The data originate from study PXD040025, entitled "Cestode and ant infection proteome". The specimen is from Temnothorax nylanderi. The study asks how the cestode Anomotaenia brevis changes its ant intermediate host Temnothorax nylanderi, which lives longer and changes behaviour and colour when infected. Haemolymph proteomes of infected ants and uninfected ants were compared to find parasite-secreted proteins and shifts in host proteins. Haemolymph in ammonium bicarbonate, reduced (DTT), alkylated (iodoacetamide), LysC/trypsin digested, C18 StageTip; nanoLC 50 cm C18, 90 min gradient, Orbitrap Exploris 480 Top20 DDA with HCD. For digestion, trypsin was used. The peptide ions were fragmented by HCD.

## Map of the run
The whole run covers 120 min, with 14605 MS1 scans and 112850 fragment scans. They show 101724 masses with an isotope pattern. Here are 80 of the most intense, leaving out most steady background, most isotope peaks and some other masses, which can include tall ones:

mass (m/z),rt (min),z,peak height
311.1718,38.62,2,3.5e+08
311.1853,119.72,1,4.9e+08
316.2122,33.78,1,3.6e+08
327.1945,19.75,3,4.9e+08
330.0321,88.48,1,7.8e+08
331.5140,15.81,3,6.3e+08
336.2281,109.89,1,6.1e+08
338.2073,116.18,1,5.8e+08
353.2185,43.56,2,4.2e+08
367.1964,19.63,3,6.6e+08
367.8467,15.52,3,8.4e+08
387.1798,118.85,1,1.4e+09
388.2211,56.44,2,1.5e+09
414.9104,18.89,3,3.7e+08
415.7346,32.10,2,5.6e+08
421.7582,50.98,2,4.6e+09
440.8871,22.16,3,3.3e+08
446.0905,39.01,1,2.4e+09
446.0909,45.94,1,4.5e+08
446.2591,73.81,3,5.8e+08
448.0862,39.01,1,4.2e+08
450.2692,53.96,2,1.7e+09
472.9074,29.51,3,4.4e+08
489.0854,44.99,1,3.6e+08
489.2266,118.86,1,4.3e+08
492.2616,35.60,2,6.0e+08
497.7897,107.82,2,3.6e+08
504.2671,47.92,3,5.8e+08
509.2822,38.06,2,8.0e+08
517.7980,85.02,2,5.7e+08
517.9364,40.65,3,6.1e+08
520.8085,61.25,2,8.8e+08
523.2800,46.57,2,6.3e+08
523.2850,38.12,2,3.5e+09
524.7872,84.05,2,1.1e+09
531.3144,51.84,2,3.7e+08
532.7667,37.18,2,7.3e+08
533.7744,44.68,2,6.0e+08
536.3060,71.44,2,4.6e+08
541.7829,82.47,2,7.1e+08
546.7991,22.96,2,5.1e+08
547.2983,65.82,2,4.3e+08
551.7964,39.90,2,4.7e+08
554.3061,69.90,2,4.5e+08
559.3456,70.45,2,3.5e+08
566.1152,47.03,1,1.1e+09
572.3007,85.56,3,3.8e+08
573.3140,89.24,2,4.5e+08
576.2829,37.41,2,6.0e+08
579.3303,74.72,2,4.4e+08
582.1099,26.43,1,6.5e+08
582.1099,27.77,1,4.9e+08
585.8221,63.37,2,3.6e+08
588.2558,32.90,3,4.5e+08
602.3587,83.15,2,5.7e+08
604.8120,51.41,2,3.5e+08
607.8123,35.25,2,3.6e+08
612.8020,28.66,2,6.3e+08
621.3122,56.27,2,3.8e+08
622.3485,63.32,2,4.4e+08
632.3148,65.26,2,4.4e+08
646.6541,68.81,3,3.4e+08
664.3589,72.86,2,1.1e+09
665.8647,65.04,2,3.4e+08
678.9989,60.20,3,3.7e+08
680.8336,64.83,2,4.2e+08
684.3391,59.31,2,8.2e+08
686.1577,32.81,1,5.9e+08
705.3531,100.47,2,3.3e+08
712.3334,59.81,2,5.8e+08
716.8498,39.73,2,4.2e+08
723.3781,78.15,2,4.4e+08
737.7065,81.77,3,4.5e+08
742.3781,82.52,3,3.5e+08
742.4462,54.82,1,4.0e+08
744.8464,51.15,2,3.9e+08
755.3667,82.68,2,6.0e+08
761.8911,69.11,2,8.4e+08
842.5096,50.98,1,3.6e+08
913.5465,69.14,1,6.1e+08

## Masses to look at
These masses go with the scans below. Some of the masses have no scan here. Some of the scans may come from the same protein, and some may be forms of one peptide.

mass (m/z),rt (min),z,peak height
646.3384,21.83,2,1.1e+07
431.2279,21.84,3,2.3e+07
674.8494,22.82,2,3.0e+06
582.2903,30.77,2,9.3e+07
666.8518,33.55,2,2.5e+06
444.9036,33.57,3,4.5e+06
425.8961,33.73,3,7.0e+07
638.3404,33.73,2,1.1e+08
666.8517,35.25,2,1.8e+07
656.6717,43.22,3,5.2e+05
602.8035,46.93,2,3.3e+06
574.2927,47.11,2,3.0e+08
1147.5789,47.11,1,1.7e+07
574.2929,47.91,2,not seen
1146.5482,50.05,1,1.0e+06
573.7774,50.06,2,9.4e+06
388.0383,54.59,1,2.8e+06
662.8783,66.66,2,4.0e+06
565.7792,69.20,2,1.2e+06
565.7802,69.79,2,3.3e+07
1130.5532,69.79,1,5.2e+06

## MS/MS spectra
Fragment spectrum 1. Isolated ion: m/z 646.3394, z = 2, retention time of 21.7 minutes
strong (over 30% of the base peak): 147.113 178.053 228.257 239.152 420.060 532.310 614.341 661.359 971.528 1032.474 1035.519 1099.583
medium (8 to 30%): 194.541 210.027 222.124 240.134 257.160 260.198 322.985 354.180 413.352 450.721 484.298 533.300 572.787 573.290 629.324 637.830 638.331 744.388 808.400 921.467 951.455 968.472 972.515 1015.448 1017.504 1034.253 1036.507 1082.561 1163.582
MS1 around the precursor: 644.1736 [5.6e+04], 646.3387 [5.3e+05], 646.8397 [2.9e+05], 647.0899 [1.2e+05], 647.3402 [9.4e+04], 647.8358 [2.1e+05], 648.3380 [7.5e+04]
What each peak is: 147.113 y1 +K | 260.198 y2 +I | 532.310 y5 +GTN | 661.359 y6 +E | 808.400 y7 +M(ox) | 921.467 y8 +L | 1035.519 y9 +N | 1163.582 y10 +Q | 257.160 b2 +KQ | 484.298 b4 +NL | 1032.474 b9 | 573.290 b10^2 +I | 744.388 y7-CH4SO | 1017.504 y9-H2O | 1099.583 y10-CH4SO | 239.152 b2-H2O | 240.134 b2-NH3 | 354.180 b3-NH3 | 450.721 b8-H2O^2 | 1015.448 b9-NH3 | 614.341 precursor-CH4SO^2 | 637.830 precursor-NH3^2 | 638.331 precursor-NH3^2 isotope
Suggested sequence: KQNLM(ox)EGTNIK (99%)
Protein: Pheromone-binding protein Gp-9 (DBV15_09922, A0A4V3S9U5, Temnothorax longispinosus)

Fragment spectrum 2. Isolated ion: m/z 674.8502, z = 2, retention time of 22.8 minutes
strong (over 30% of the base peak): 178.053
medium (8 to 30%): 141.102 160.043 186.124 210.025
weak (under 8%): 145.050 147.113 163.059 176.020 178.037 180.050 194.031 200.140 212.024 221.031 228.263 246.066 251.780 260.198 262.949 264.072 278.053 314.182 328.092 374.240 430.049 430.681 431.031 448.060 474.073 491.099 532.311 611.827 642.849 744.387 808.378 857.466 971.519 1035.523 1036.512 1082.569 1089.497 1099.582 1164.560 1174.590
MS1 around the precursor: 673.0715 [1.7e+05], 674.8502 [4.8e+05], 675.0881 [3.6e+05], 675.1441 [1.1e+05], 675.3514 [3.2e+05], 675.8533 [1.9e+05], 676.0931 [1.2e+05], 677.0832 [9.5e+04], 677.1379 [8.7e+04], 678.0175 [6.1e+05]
Relative to scan 1, this peptide measures about 57.02 Da heavier. Shared peaks include scan 1's y1, y2, y5 and y9. Shifted by that mass: that scan's b2 to 314.182, b9 to 1089.497.
What each peak is: 147.113 y1 +K | 260.198 y2 +I | 374.240 y3 +N | 532.311 y5 +GT | 808.378 y7 +M(ox)E | 1035.523 y9 +NL | 186.124 b1 +(cam)-K | 314.182 b2 +Q | 1089.497 b9 | 744.387 y7-CH4SO | 971.519 y9-CH4SO | 1099.582 y10-CH4SO | 642.849 precursor-CH4SO^2
Suggested sequence: (cam)-KQNLM(ox)EGTNIK (70%); else K(cam)QNLM(ox)EGTNIK (20%)
Protein: Pheromone-binding protein Gp-9 (DBV15_09922, A0A4V3S9U5, Temnothorax longispinosus)

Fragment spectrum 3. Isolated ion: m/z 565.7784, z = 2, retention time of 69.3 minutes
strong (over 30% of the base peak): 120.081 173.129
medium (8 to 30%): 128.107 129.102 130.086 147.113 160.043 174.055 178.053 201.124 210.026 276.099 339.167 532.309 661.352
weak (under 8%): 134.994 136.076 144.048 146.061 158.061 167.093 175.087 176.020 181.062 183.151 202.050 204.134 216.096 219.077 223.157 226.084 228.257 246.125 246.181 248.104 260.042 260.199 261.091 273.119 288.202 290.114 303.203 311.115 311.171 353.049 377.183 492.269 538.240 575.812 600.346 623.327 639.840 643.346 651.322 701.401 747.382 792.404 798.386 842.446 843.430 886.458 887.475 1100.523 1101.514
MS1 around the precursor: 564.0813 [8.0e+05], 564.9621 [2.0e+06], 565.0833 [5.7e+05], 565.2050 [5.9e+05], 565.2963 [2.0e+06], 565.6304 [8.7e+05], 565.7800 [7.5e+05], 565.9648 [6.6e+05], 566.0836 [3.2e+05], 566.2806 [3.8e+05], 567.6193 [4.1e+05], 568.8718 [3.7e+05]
Compared with scan 1, the neutral mass is about 161.12 Da lighter. Recurring here: that scan's y1, y2, y5 and y6.
What each peak is: 147.113 y1 +K | 260.199 y2 +I | 532.309 y5 +GTN | 661.352 y6 +E | 226.084 b2 +(pyro)-QN | 339.167 b3 +L | 129.102 y1-H2O | 130.086 y1-NH3 | 643.346 y6-H2O | 887.475 y8-H2O | 311.171 a3
Suggested sequence: (pyro)-QNLMEGTNIK (99%)
Protein: Pheromone-binding protein Gp-9 (DBV15_09922, A0A4V3S9U5, Temnothorax longispinosus)

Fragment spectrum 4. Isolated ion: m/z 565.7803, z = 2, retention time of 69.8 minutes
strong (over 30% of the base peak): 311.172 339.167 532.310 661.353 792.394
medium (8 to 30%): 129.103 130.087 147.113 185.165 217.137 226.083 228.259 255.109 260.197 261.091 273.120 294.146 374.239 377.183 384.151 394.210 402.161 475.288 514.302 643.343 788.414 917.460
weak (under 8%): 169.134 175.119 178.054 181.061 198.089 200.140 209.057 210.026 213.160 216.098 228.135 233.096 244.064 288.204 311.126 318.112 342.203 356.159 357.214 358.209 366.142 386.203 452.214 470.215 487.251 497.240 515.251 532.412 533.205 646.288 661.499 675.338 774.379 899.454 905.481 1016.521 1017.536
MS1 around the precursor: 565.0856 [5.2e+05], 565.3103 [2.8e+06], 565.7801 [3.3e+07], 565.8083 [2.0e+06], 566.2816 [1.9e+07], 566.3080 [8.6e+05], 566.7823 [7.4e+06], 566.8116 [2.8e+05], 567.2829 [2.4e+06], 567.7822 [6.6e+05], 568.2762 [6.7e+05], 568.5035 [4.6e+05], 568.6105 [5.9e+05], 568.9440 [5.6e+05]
The same precursor as scan 3. The peaks in common include that scan's b2, b3, y1, y2, y5 and y6.
What each peak is: 147.113 y1 +K | 260.197 y2 +I | 374.239 y3 +N | 475.288 y4 +T | 532.310 y5 +G | 661.353 y6 +E | 792.394 y7 +M | 905.481 y8 +L | 226.083 b2 +(pyro)-QN | 339.167 b3 +L | 129.103 y1-H2O | 130.087 y1-NH3 | 357.214 y3-NH3 | 514.302 y5-H2O | 643.343 y6-H2O | 774.379 y7-H2O | 209.057 b2-NH3 | 198.089 a2 | 311.172 a3 | 200.140 int NL-CO | 216.098 int TN | 228.135 int NL | 233.096 int ME-CO | 255.109 int GTN-H2O | 261.091 int ME | 273.120 int GTN | 318.112 int MEG | 386.203 int GTNI | 402.161 int EGTN
Suggested sequence: (pyro)-QNLMEGTNIK (99%)
Protein: Pheromone-binding protein Gp-9 (DBV15_09922, A0A4V3S9U5, Temnothorax longispinosus)

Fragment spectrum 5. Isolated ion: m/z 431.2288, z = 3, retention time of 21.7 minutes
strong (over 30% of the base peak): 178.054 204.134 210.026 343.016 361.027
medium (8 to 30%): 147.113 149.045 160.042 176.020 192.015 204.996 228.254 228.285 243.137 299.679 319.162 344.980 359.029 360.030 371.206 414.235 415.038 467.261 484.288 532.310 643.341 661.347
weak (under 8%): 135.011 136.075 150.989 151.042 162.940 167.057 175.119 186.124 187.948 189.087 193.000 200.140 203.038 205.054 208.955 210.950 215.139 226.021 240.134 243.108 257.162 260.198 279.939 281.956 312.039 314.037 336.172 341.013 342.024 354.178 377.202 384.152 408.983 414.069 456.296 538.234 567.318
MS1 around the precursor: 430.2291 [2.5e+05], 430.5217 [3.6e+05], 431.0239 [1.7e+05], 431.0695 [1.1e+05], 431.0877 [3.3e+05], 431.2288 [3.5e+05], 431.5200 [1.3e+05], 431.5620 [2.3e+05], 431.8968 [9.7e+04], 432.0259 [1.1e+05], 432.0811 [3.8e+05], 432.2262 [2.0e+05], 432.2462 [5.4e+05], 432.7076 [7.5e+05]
Same neutral mass as scan 1, in a different charge state and at about the same time. Recurring here: that scan's b2, b4, y1, y2, y5 and y6.
What each peak is: 147.113 y1 +K | 260.198 y2 +I | 532.310 y5 +GTN | 661.347 y6 +E | 257.162 b2 +KQ | 371.206 b3 +N | 484.288 b4 +L | 643.341 y6-H2O | 240.134 b2-NH3 | 354.178 b3-NH3 | 467.261 b4-NH3 | 456.296 a4
Suggested sequence: KQNLM(ox)EGTNIK (99%)
Protein: Pheromone-binding protein Gp-9 (DBV15_09922, A0A4V3S9U5, Temnothorax longispinosus)

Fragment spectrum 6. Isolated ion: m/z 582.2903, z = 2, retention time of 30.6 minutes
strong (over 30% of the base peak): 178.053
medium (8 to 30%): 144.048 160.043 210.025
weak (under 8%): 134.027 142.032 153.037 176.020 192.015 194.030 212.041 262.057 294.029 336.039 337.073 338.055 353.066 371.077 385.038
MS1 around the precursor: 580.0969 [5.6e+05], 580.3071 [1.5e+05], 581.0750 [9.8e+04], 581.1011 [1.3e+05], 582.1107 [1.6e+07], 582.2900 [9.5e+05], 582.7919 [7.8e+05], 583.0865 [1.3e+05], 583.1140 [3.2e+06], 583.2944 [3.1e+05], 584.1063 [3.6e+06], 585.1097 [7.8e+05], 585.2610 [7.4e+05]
What each peak is: no assignments
Suggested sequence: QNLM(ox)EGTNIK (60%); else anything else (40%)
Protein: Pheromone-binding protein Gp-9 (DBV15_09922, A0A4V3S9U5, Temnothorax longispinosus), if the peptide is right

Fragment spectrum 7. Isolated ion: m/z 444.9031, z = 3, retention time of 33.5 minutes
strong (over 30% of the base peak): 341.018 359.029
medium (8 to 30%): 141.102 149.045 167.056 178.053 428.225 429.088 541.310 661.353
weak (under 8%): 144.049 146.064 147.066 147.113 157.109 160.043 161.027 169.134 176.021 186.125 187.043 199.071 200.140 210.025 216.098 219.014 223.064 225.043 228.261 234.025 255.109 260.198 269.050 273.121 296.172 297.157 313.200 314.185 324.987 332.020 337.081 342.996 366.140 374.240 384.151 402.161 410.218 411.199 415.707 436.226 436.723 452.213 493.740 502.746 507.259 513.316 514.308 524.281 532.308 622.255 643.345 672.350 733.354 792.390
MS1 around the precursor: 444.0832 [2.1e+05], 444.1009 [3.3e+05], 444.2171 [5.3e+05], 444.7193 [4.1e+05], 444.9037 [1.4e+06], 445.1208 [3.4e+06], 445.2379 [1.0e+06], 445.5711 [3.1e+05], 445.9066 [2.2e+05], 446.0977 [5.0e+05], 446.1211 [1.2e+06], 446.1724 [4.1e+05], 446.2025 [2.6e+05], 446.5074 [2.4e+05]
Against scan 5, the neutral mass is about 41.02 Da heavier. Recurring here: scan 5's y1, y2, y5 and y6.
What each peak is: 147.113 y1 +K | 260.198 y2 +I | 374.240 y3 +N | 532.308 y5 +GT | 661.353 y6 +E | 792.390 y7 +M | 186.125 b1 +(cam)-K | 314.185 b2 +Q | 428.225 b3 +N | 541.310 b4 +L | 672.350 b5 +M | 643.345 y6-H2O | 296.172 b2-H2O | 297.157 b2-NH3 | 410.218 b3-H2O | 411.199 b3-NH3 | 524.281 b4-NH3 | 513.316 a4
Suggested sequence: (cam)-KQNLMEGTNIK (85%); else anything else (15%)
Protein: Pheromone-binding protein Gp-9 (DBV15_09922, A0A4V3S9U5, Temnothorax longispinosus)

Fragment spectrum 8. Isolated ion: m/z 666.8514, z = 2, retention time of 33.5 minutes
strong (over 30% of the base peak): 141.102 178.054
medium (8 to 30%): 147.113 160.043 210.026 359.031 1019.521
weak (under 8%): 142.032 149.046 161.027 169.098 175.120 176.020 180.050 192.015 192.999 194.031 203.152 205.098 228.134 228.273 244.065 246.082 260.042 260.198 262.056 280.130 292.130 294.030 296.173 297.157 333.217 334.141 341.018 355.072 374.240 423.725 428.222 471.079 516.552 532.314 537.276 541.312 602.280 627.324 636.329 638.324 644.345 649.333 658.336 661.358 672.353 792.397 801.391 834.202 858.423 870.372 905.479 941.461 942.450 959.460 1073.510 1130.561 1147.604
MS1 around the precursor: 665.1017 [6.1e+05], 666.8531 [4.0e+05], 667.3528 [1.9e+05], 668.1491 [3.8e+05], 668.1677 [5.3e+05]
Same neutral mass as scan 7, at another charge and at about the same time. The peaks in common include scan 7's b4, b5, y1, y2, y3, y5, y6 and y7.
What each peak is: 147.113 y1 +K | 260.198 y2 +I | 374.240 y3 +N | 532.314 y5 +GT | 661.358 y6 +E | 792.397 y7 +M | 905.479 y8 +L | 1019.521 y9 +N | 428.222 b3 +(cam)-KQN | 541.312 b4 +L | 672.353 b5 +M | 801.391 b6 +E | 858.423 b7 +G | 959.460 b8 +T | 1073.510 b9 +N | 1130.561 y10-NH3 | 296.173 b2-H2O | 297.157 b2-NH3 | 941.461 b8-H2O | 942.450 b8-NH3 | 658.336 precursor-NH3^2
Suggested sequence: (cam)-KQNLMEGTNIK (60%); else K(cam)QNLMEGTNIK (15%); else anything else (25%)
Protein: Pheromone-binding protein Gp-9 (DBV15_09922, A0A4V3S9U5, Temnothorax longispinosus), if the peptide is right

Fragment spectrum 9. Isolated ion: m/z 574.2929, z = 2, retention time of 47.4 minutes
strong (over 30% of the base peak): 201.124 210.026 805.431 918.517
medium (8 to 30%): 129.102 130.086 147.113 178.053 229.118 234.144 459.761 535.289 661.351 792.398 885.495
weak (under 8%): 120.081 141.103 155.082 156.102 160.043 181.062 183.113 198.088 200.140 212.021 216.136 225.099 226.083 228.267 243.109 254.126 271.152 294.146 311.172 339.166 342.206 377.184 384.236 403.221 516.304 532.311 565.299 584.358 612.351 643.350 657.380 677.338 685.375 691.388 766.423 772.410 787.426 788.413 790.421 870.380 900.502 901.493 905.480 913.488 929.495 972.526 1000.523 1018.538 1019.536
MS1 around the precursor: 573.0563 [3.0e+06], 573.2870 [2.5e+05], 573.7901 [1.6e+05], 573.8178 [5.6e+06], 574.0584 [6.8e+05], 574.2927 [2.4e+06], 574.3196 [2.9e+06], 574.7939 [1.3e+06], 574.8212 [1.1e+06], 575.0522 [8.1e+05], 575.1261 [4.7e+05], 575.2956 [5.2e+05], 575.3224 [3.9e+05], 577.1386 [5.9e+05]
Relative to scan 4, this peptide measures about 17.03 Da heavier. Recurring here: that scan's y1, y5, y6, y7 and y8. Shifted by that mass: scan 4's b2 to 243.109.
What each peak is: 147.113 y1 +K | 532.311 y5 | 661.351 y6 +E | 792.398 y7 +M | 905.480 y8 +L | 1019.536 y9 +N | 243.109 b2 +QN | 129.102 y1-H2O | 130.086 y1-NH3 | 643.350 y6-H2O | 225.099 b2-H2O | 226.083 b2-NH3 | 339.166 b3-NH3 | 870.380 b8-H2O
Suggested sequence: QNLMEGTNIK (99%)
Protein: Pheromone-binding protein Gp-9 (DBV15_09922, A0A4V3S9U5, Temnothorax longispinosus)

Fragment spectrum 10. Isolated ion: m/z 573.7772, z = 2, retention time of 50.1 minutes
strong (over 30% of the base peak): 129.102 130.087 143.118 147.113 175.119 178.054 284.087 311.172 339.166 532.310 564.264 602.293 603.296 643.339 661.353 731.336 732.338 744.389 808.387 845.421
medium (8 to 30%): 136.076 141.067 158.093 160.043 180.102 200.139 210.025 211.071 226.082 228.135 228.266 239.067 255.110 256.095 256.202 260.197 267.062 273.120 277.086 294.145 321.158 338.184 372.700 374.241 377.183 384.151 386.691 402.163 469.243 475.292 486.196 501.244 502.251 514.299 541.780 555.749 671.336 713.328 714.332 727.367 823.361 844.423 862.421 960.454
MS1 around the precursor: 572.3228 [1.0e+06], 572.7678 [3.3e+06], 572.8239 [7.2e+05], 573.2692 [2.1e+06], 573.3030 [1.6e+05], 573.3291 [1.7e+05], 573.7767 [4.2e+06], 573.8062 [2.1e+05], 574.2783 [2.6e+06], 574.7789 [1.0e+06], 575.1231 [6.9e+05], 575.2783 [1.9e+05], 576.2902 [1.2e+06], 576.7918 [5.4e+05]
Relative to scan 4, this peptide measures about 15.99 Da heavier. Shared peaks include scan 4's b2, b3, y1, y2, y3, y4, y5 and y6. Shifted by that mass: scan 4's y7 to 808.387.
What each peak is: 147.113 y1 +K | 260.197 y2 +I | 374.241 y3 +N | 475.292 y4 +T | 532.310 y5 +G | 661.353 y6 +E | 808.387 y7 +M(ox) | 226.082 b2 +(pyro)-QN | 339.166 b3 +L | 129.102 y1-H2O | 130.087 y1-NH3 | 514.299 y5-H2O | 643.339 y6-H2O | 744.389 y7-CH4SO | 321.158 b3-H2O | 823.361 b8-CH4SO | 311.172 a3 | 541.780 precursor-CH4SO^2 | 255.110 int GTN-H2O | 273.120 int GTN | 402.163 int EGTN
Suggested sequence: (pyro)-QNLM(ox)EGTNIK (99%)
Protein: Pheromone-binding protein Gp-9 (DBV15_09922, A0A4V3S9U5, Temnothorax longispinosus)

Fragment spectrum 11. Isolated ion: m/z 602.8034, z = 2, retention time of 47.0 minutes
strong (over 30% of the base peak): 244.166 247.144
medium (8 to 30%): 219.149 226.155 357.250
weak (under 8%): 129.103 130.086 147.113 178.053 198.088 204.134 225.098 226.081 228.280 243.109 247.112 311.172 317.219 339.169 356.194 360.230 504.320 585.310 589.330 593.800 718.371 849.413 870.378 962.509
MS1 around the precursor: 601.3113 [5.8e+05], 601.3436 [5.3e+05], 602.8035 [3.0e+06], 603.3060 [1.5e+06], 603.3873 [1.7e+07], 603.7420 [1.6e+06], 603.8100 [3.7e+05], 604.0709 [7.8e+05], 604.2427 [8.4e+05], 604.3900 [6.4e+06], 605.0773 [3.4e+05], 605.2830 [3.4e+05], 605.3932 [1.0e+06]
What each peak is: no assignments
Suggested sequence: no reliable match

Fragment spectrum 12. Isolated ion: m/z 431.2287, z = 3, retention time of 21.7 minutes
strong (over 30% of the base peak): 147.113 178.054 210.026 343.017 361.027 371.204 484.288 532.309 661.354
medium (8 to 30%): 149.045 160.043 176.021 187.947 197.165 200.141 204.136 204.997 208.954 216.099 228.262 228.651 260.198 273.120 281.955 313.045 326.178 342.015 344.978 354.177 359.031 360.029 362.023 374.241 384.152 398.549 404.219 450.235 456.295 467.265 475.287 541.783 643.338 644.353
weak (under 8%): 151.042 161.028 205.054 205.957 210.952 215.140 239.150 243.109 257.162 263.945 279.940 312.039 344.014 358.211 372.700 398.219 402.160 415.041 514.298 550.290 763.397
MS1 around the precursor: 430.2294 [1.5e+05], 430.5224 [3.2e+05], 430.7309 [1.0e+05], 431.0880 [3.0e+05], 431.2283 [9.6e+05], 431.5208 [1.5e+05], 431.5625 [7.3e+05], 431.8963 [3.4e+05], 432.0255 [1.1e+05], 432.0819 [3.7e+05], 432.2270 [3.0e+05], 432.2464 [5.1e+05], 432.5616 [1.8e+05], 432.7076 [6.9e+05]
The same neutral mass as scan 1, at another charge and at about the same time. Recurring here: that scan's b2, b4, y1, y2, y5 and y6.
What each peak is: 147.113 y1 +K | 260.198 y2 +I | 374.241 y3 +N | 475.287 y4 +T | 532.309 y5 +G | 661.354 y6 +E | 257.162 b2 +KQ | 371.204 b3 +N | 484.288 b4 +L | 514.298 y5-H2O | 643.338 y6-H2O | 239.150 b2-H2O | 354.177 b3-NH3 | 467.265 b4-NH3 | 456.295 a4 | 273.120 int GTN | 402.160 int EGTN
Suggested sequence: KQNLM(ox)EGTNIK (99%)
Protein: Pheromone-binding protein Gp-9 (DBV15_09922, A0A4V3S9U5, Temnothorax longispinosus)

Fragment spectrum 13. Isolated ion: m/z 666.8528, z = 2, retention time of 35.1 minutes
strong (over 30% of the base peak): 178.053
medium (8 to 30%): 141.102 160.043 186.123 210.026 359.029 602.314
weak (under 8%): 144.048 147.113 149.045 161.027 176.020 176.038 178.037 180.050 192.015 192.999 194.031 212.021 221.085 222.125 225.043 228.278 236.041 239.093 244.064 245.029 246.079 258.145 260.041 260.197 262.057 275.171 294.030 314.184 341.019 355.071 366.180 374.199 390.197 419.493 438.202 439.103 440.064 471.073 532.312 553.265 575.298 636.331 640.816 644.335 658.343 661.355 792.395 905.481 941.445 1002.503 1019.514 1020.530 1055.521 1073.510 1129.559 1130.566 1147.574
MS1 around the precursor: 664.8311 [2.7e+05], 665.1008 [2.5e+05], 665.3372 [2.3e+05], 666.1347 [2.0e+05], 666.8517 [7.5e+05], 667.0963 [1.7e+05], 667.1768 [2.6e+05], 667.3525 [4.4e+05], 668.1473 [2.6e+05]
Same neutral mass as scan 7, in a different charge state, but 2 min later. Recurring here: that scan's b1, b2, y1, y2, y5, y6 and y7.
What each peak is: 147.113 y1 +K | 260.197 y2 +I | 532.312 y5 +GTN | 661.355 y6 +E | 792.395 y7 +M | 905.481 y8 +L | 1019.514 y9 +N | 1147.574 y10 +Q | 186.123 b1 +(cam)-K | 314.184 b2 +Q | 1073.510 b9 | 258.145 y5-NH3^2 | 1002.503 y9-NH3 | 1130.566 y10-NH3 | 941.445 b8-H2O | 658.343 precursor-NH3^2
Suggested sequence: (cam)-KQNLMEGTNIK (70%); else K(cam)QNLMEGTNIK (20%)
Protein: Pheromone-binding protein Gp-9 (DBV15_09922, A0A4V3S9U5, Temnothorax longispinosus)

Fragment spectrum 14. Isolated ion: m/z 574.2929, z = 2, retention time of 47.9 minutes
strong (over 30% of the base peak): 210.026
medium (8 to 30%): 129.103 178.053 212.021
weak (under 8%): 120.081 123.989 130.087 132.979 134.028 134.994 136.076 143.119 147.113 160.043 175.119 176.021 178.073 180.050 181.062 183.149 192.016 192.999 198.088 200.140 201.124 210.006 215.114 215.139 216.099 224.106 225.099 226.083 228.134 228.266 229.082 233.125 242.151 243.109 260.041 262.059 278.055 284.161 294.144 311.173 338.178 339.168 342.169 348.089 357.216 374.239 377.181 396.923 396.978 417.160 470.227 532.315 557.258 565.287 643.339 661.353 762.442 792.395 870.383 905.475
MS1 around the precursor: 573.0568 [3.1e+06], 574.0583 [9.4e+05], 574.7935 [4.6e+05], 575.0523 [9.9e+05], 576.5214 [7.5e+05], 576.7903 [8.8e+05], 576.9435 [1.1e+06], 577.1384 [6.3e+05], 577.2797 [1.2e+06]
Same precursor as scan 9. Shared peaks include that scan's b2, y1, y5, y6, y7 and y8.
What each peak is: 147.113 y1 +K | 374.239 y3 +NI | 532.315 y5 +GT | 661.353 y6 +E | 792.395 y7 +M | 905.475 y8 +L | 243.109 b2 +QN | 129.103 y1-H2O | 130.087 y1-NH3 | 357.216 y3-NH3 | 643.339 y6-H2O | 225.099 b2-H2O | 226.083 b2-NH3 | 338.178 b3-H2O | 339.168 b3-NH3 | 870.383 b8-H2O | 215.114 a2 | 565.287 precursor-H2O^2
Suggested sequence: QNLMEGTNIK (99%)
Protein: Pheromone-binding protein Gp-9 (DBV15_09922, A0A4V3S9U5, Temnothorax longispinosus)

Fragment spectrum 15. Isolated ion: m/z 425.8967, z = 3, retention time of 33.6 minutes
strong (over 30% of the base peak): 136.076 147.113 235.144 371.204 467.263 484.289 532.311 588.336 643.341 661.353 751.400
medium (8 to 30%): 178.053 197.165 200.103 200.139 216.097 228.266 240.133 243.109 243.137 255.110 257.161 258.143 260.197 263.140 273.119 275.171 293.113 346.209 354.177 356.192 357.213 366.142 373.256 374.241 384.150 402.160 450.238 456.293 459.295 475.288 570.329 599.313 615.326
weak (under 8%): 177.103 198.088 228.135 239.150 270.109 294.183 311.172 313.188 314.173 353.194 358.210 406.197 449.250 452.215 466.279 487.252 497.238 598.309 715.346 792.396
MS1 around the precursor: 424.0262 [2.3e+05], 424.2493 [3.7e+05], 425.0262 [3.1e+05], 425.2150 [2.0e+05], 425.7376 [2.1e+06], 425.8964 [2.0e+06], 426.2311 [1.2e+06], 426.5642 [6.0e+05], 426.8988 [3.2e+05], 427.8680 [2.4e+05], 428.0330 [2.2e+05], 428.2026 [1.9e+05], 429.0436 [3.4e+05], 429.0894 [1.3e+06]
Compared with scan 7, this peptide measures about 57.02 Da lighter. Recurring here: that scan's y1, y2, y3, y5, y6 and y7. Shifted by that mass: scan 7's b2 to 257.161, b3 to 371.204, b4 to 484.289, b5 to 615.326.
What each peak is: 147.113 y1 +K | 260.197 y2 +I | 374.241 y3 +N | 475.288 y4 +T | 532.311 y5 +G | 661.353 y6 +E | 792.396 y7 +M | 257.161 b2 +KQ | 371.204 b3 +N | 484.289 b4 +L | 615.326 b5 +M | 357.213 y3-NH3 | 258.143 y5-NH3^2 | 643.341 y6-H2O | 239.150 b2-H2O | 240.133 b2-NH3 | 353.194 b3-H2O | 354.177 b3-NH3 | 177.103 b3-H2O^2 | 466.279 b4-H2O | 467.263 b4-NH3 | 456.293 a4 | 198.088 int TN-H2O | 200.139 int NL-CO | 216.097 int TN | 228.135 int NL | 243.109 int QN | 255.110 int GTN-H2O | 273.119 int GTN | 356.192 int QNL | 402.160 int EGTN
Suggested sequence: KQNLMEGTNIK (99%)
Protein: Pheromone-binding protein Gp-9 (DBV15_09922, A0A4V3S9U5, Temnothorax longispinosus)
Apparently also in the isolation window: VYELAQK, 2+, precursor 425.74. Ions: 263.140 b2 | 275.171 y2 | 346.209 y3 | 459.295 y4 | 588.336 y5 | 751.400 y6

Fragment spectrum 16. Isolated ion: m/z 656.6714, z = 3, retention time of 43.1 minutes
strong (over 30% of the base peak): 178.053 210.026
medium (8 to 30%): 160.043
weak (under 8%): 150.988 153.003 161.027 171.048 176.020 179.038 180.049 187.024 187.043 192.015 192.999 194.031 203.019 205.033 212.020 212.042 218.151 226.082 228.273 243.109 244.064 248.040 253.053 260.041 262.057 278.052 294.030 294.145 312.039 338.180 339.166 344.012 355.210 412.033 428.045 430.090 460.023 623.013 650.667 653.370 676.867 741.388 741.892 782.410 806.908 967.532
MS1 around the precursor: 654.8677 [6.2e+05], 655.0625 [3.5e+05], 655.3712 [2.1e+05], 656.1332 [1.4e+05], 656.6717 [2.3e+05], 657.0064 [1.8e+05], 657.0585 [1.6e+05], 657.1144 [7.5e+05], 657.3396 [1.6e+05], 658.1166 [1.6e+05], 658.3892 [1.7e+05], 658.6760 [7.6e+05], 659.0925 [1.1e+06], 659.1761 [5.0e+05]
What each peak is: 218.151 y2 +AK | 355.210 y3 +H | 653.370 y6 +AQV | 782.410 y7 +E | 967.532 y8 +K(cam) | 676.867 y12^2 | 741.388 y13^2 +E | 806.908 y14^2 +M | 243.109 b2 +QN | 226.082 b2-NH3 | 338.180 b3-H2O | 339.166 b3-NH3 | 650.667 precursor-H2O^3 | 741.892 y13^2 isotope
Suggested sequence: QNLMEGTNIK(cam)EAQVHAK (35%); else QNLMEGTNIKE(cam)AQVHAK (5%); else anything else (60%)
Protein: Pheromone-binding protein Gp-9 (DBV15_09922, A0A4V3S9U5, Temnothorax longispinosus), if the peptide is right

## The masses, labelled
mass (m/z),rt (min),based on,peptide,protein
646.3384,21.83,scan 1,KQNLM(ox)EGTNIK,Pheromone-binding protein Gp-9 (A0A4V3S9U5)
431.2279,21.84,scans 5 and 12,KQNLM(ox)EGTNIK,Pheromone-binding protein Gp-9 (A0A4V3S9U5)
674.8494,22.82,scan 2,(cam)-KQNLM(ox)EGTNIK (site uncertain),Pheromone-binding protein Gp-9 (A0A4V3S9U5)
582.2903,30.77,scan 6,QNLM(ox)EGTNIK (uncertain),"Pheromone-binding protein Gp-9 (A0A4V3S9U5), if the peptide is right"
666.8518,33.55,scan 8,(cam)-KQNLMEGTNIK (uncertain),"Pheromone-binding protein Gp-9 (A0A4V3S9U5), if the peptide is right"
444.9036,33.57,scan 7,(cam)-KQNLMEGTNIK,Pheromone-binding protein Gp-9 (A0A4V3S9U5)
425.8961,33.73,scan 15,KQNLMEGTNIK,Pheromone-binding protein Gp-9 (A0A4V3S9U5)
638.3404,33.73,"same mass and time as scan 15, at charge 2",KQNLMEGTNIK,Pheromone-binding protein Gp-9 (A0A4V3S9U5)
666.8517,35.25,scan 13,(cam)-KQNLMEGTNIK (site uncertain),Pheromone-binding protein Gp-9 (A0A4V3S9U5)
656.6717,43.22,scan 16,QNLMEGTNIK(cam)EAQVHAK (only a guess),"Pheromone-binding protein Gp-9 (A0A4V3S9U5), if the peptide is right"
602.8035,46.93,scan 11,no label,-
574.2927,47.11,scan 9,QNLMEGTNIK,Pheromone-binding protein Gp-9 (A0A4V3S9U5)
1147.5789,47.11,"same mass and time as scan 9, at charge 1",QNLMEGTNIK,Pheromone-binding protein Gp-9 (A0A4V3S9U5)
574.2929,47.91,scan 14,QNLMEGTNIK,Pheromone-binding protein Gp-9 (A0A4V3S9U5)
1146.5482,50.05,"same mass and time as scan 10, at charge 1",(pyro)-QNLM(ox)EGTNIK,Pheromone-binding protein Gp-9 (A0A4V3S9U5)
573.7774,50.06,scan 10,(pyro)-QNLM(ox)EGTNIK,Pheromone-binding protein Gp-9 (A0A4V3S9U5)
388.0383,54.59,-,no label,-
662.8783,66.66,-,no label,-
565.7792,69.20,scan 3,(pyro)-QNLMEGTNIK,Pheromone-binding protein Gp-9 (A0A4V3S9U5)
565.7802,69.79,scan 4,(pyro)-QNLMEGTNIK,Pheromone-binding protein Gp-9 (A0A4V3S9U5)
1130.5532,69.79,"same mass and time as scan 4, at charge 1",(pyro)-QNLMEGTNIK,Pheromone-binding protein Gp-9 (A0A4V3S9U5)

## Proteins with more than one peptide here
- Scans 1, 2, 3, 4, 5, 7, 9, 10, 12, 13, 14 and 15: 2 peptides of Pheromone-binding protein Gp-9 (DBV15_09922, A0A4V3S9U5, Temnothorax longispinosus). These scans cover residues 546-556 of its 634 residues. Scans 6, 8 and 16 may belong here too.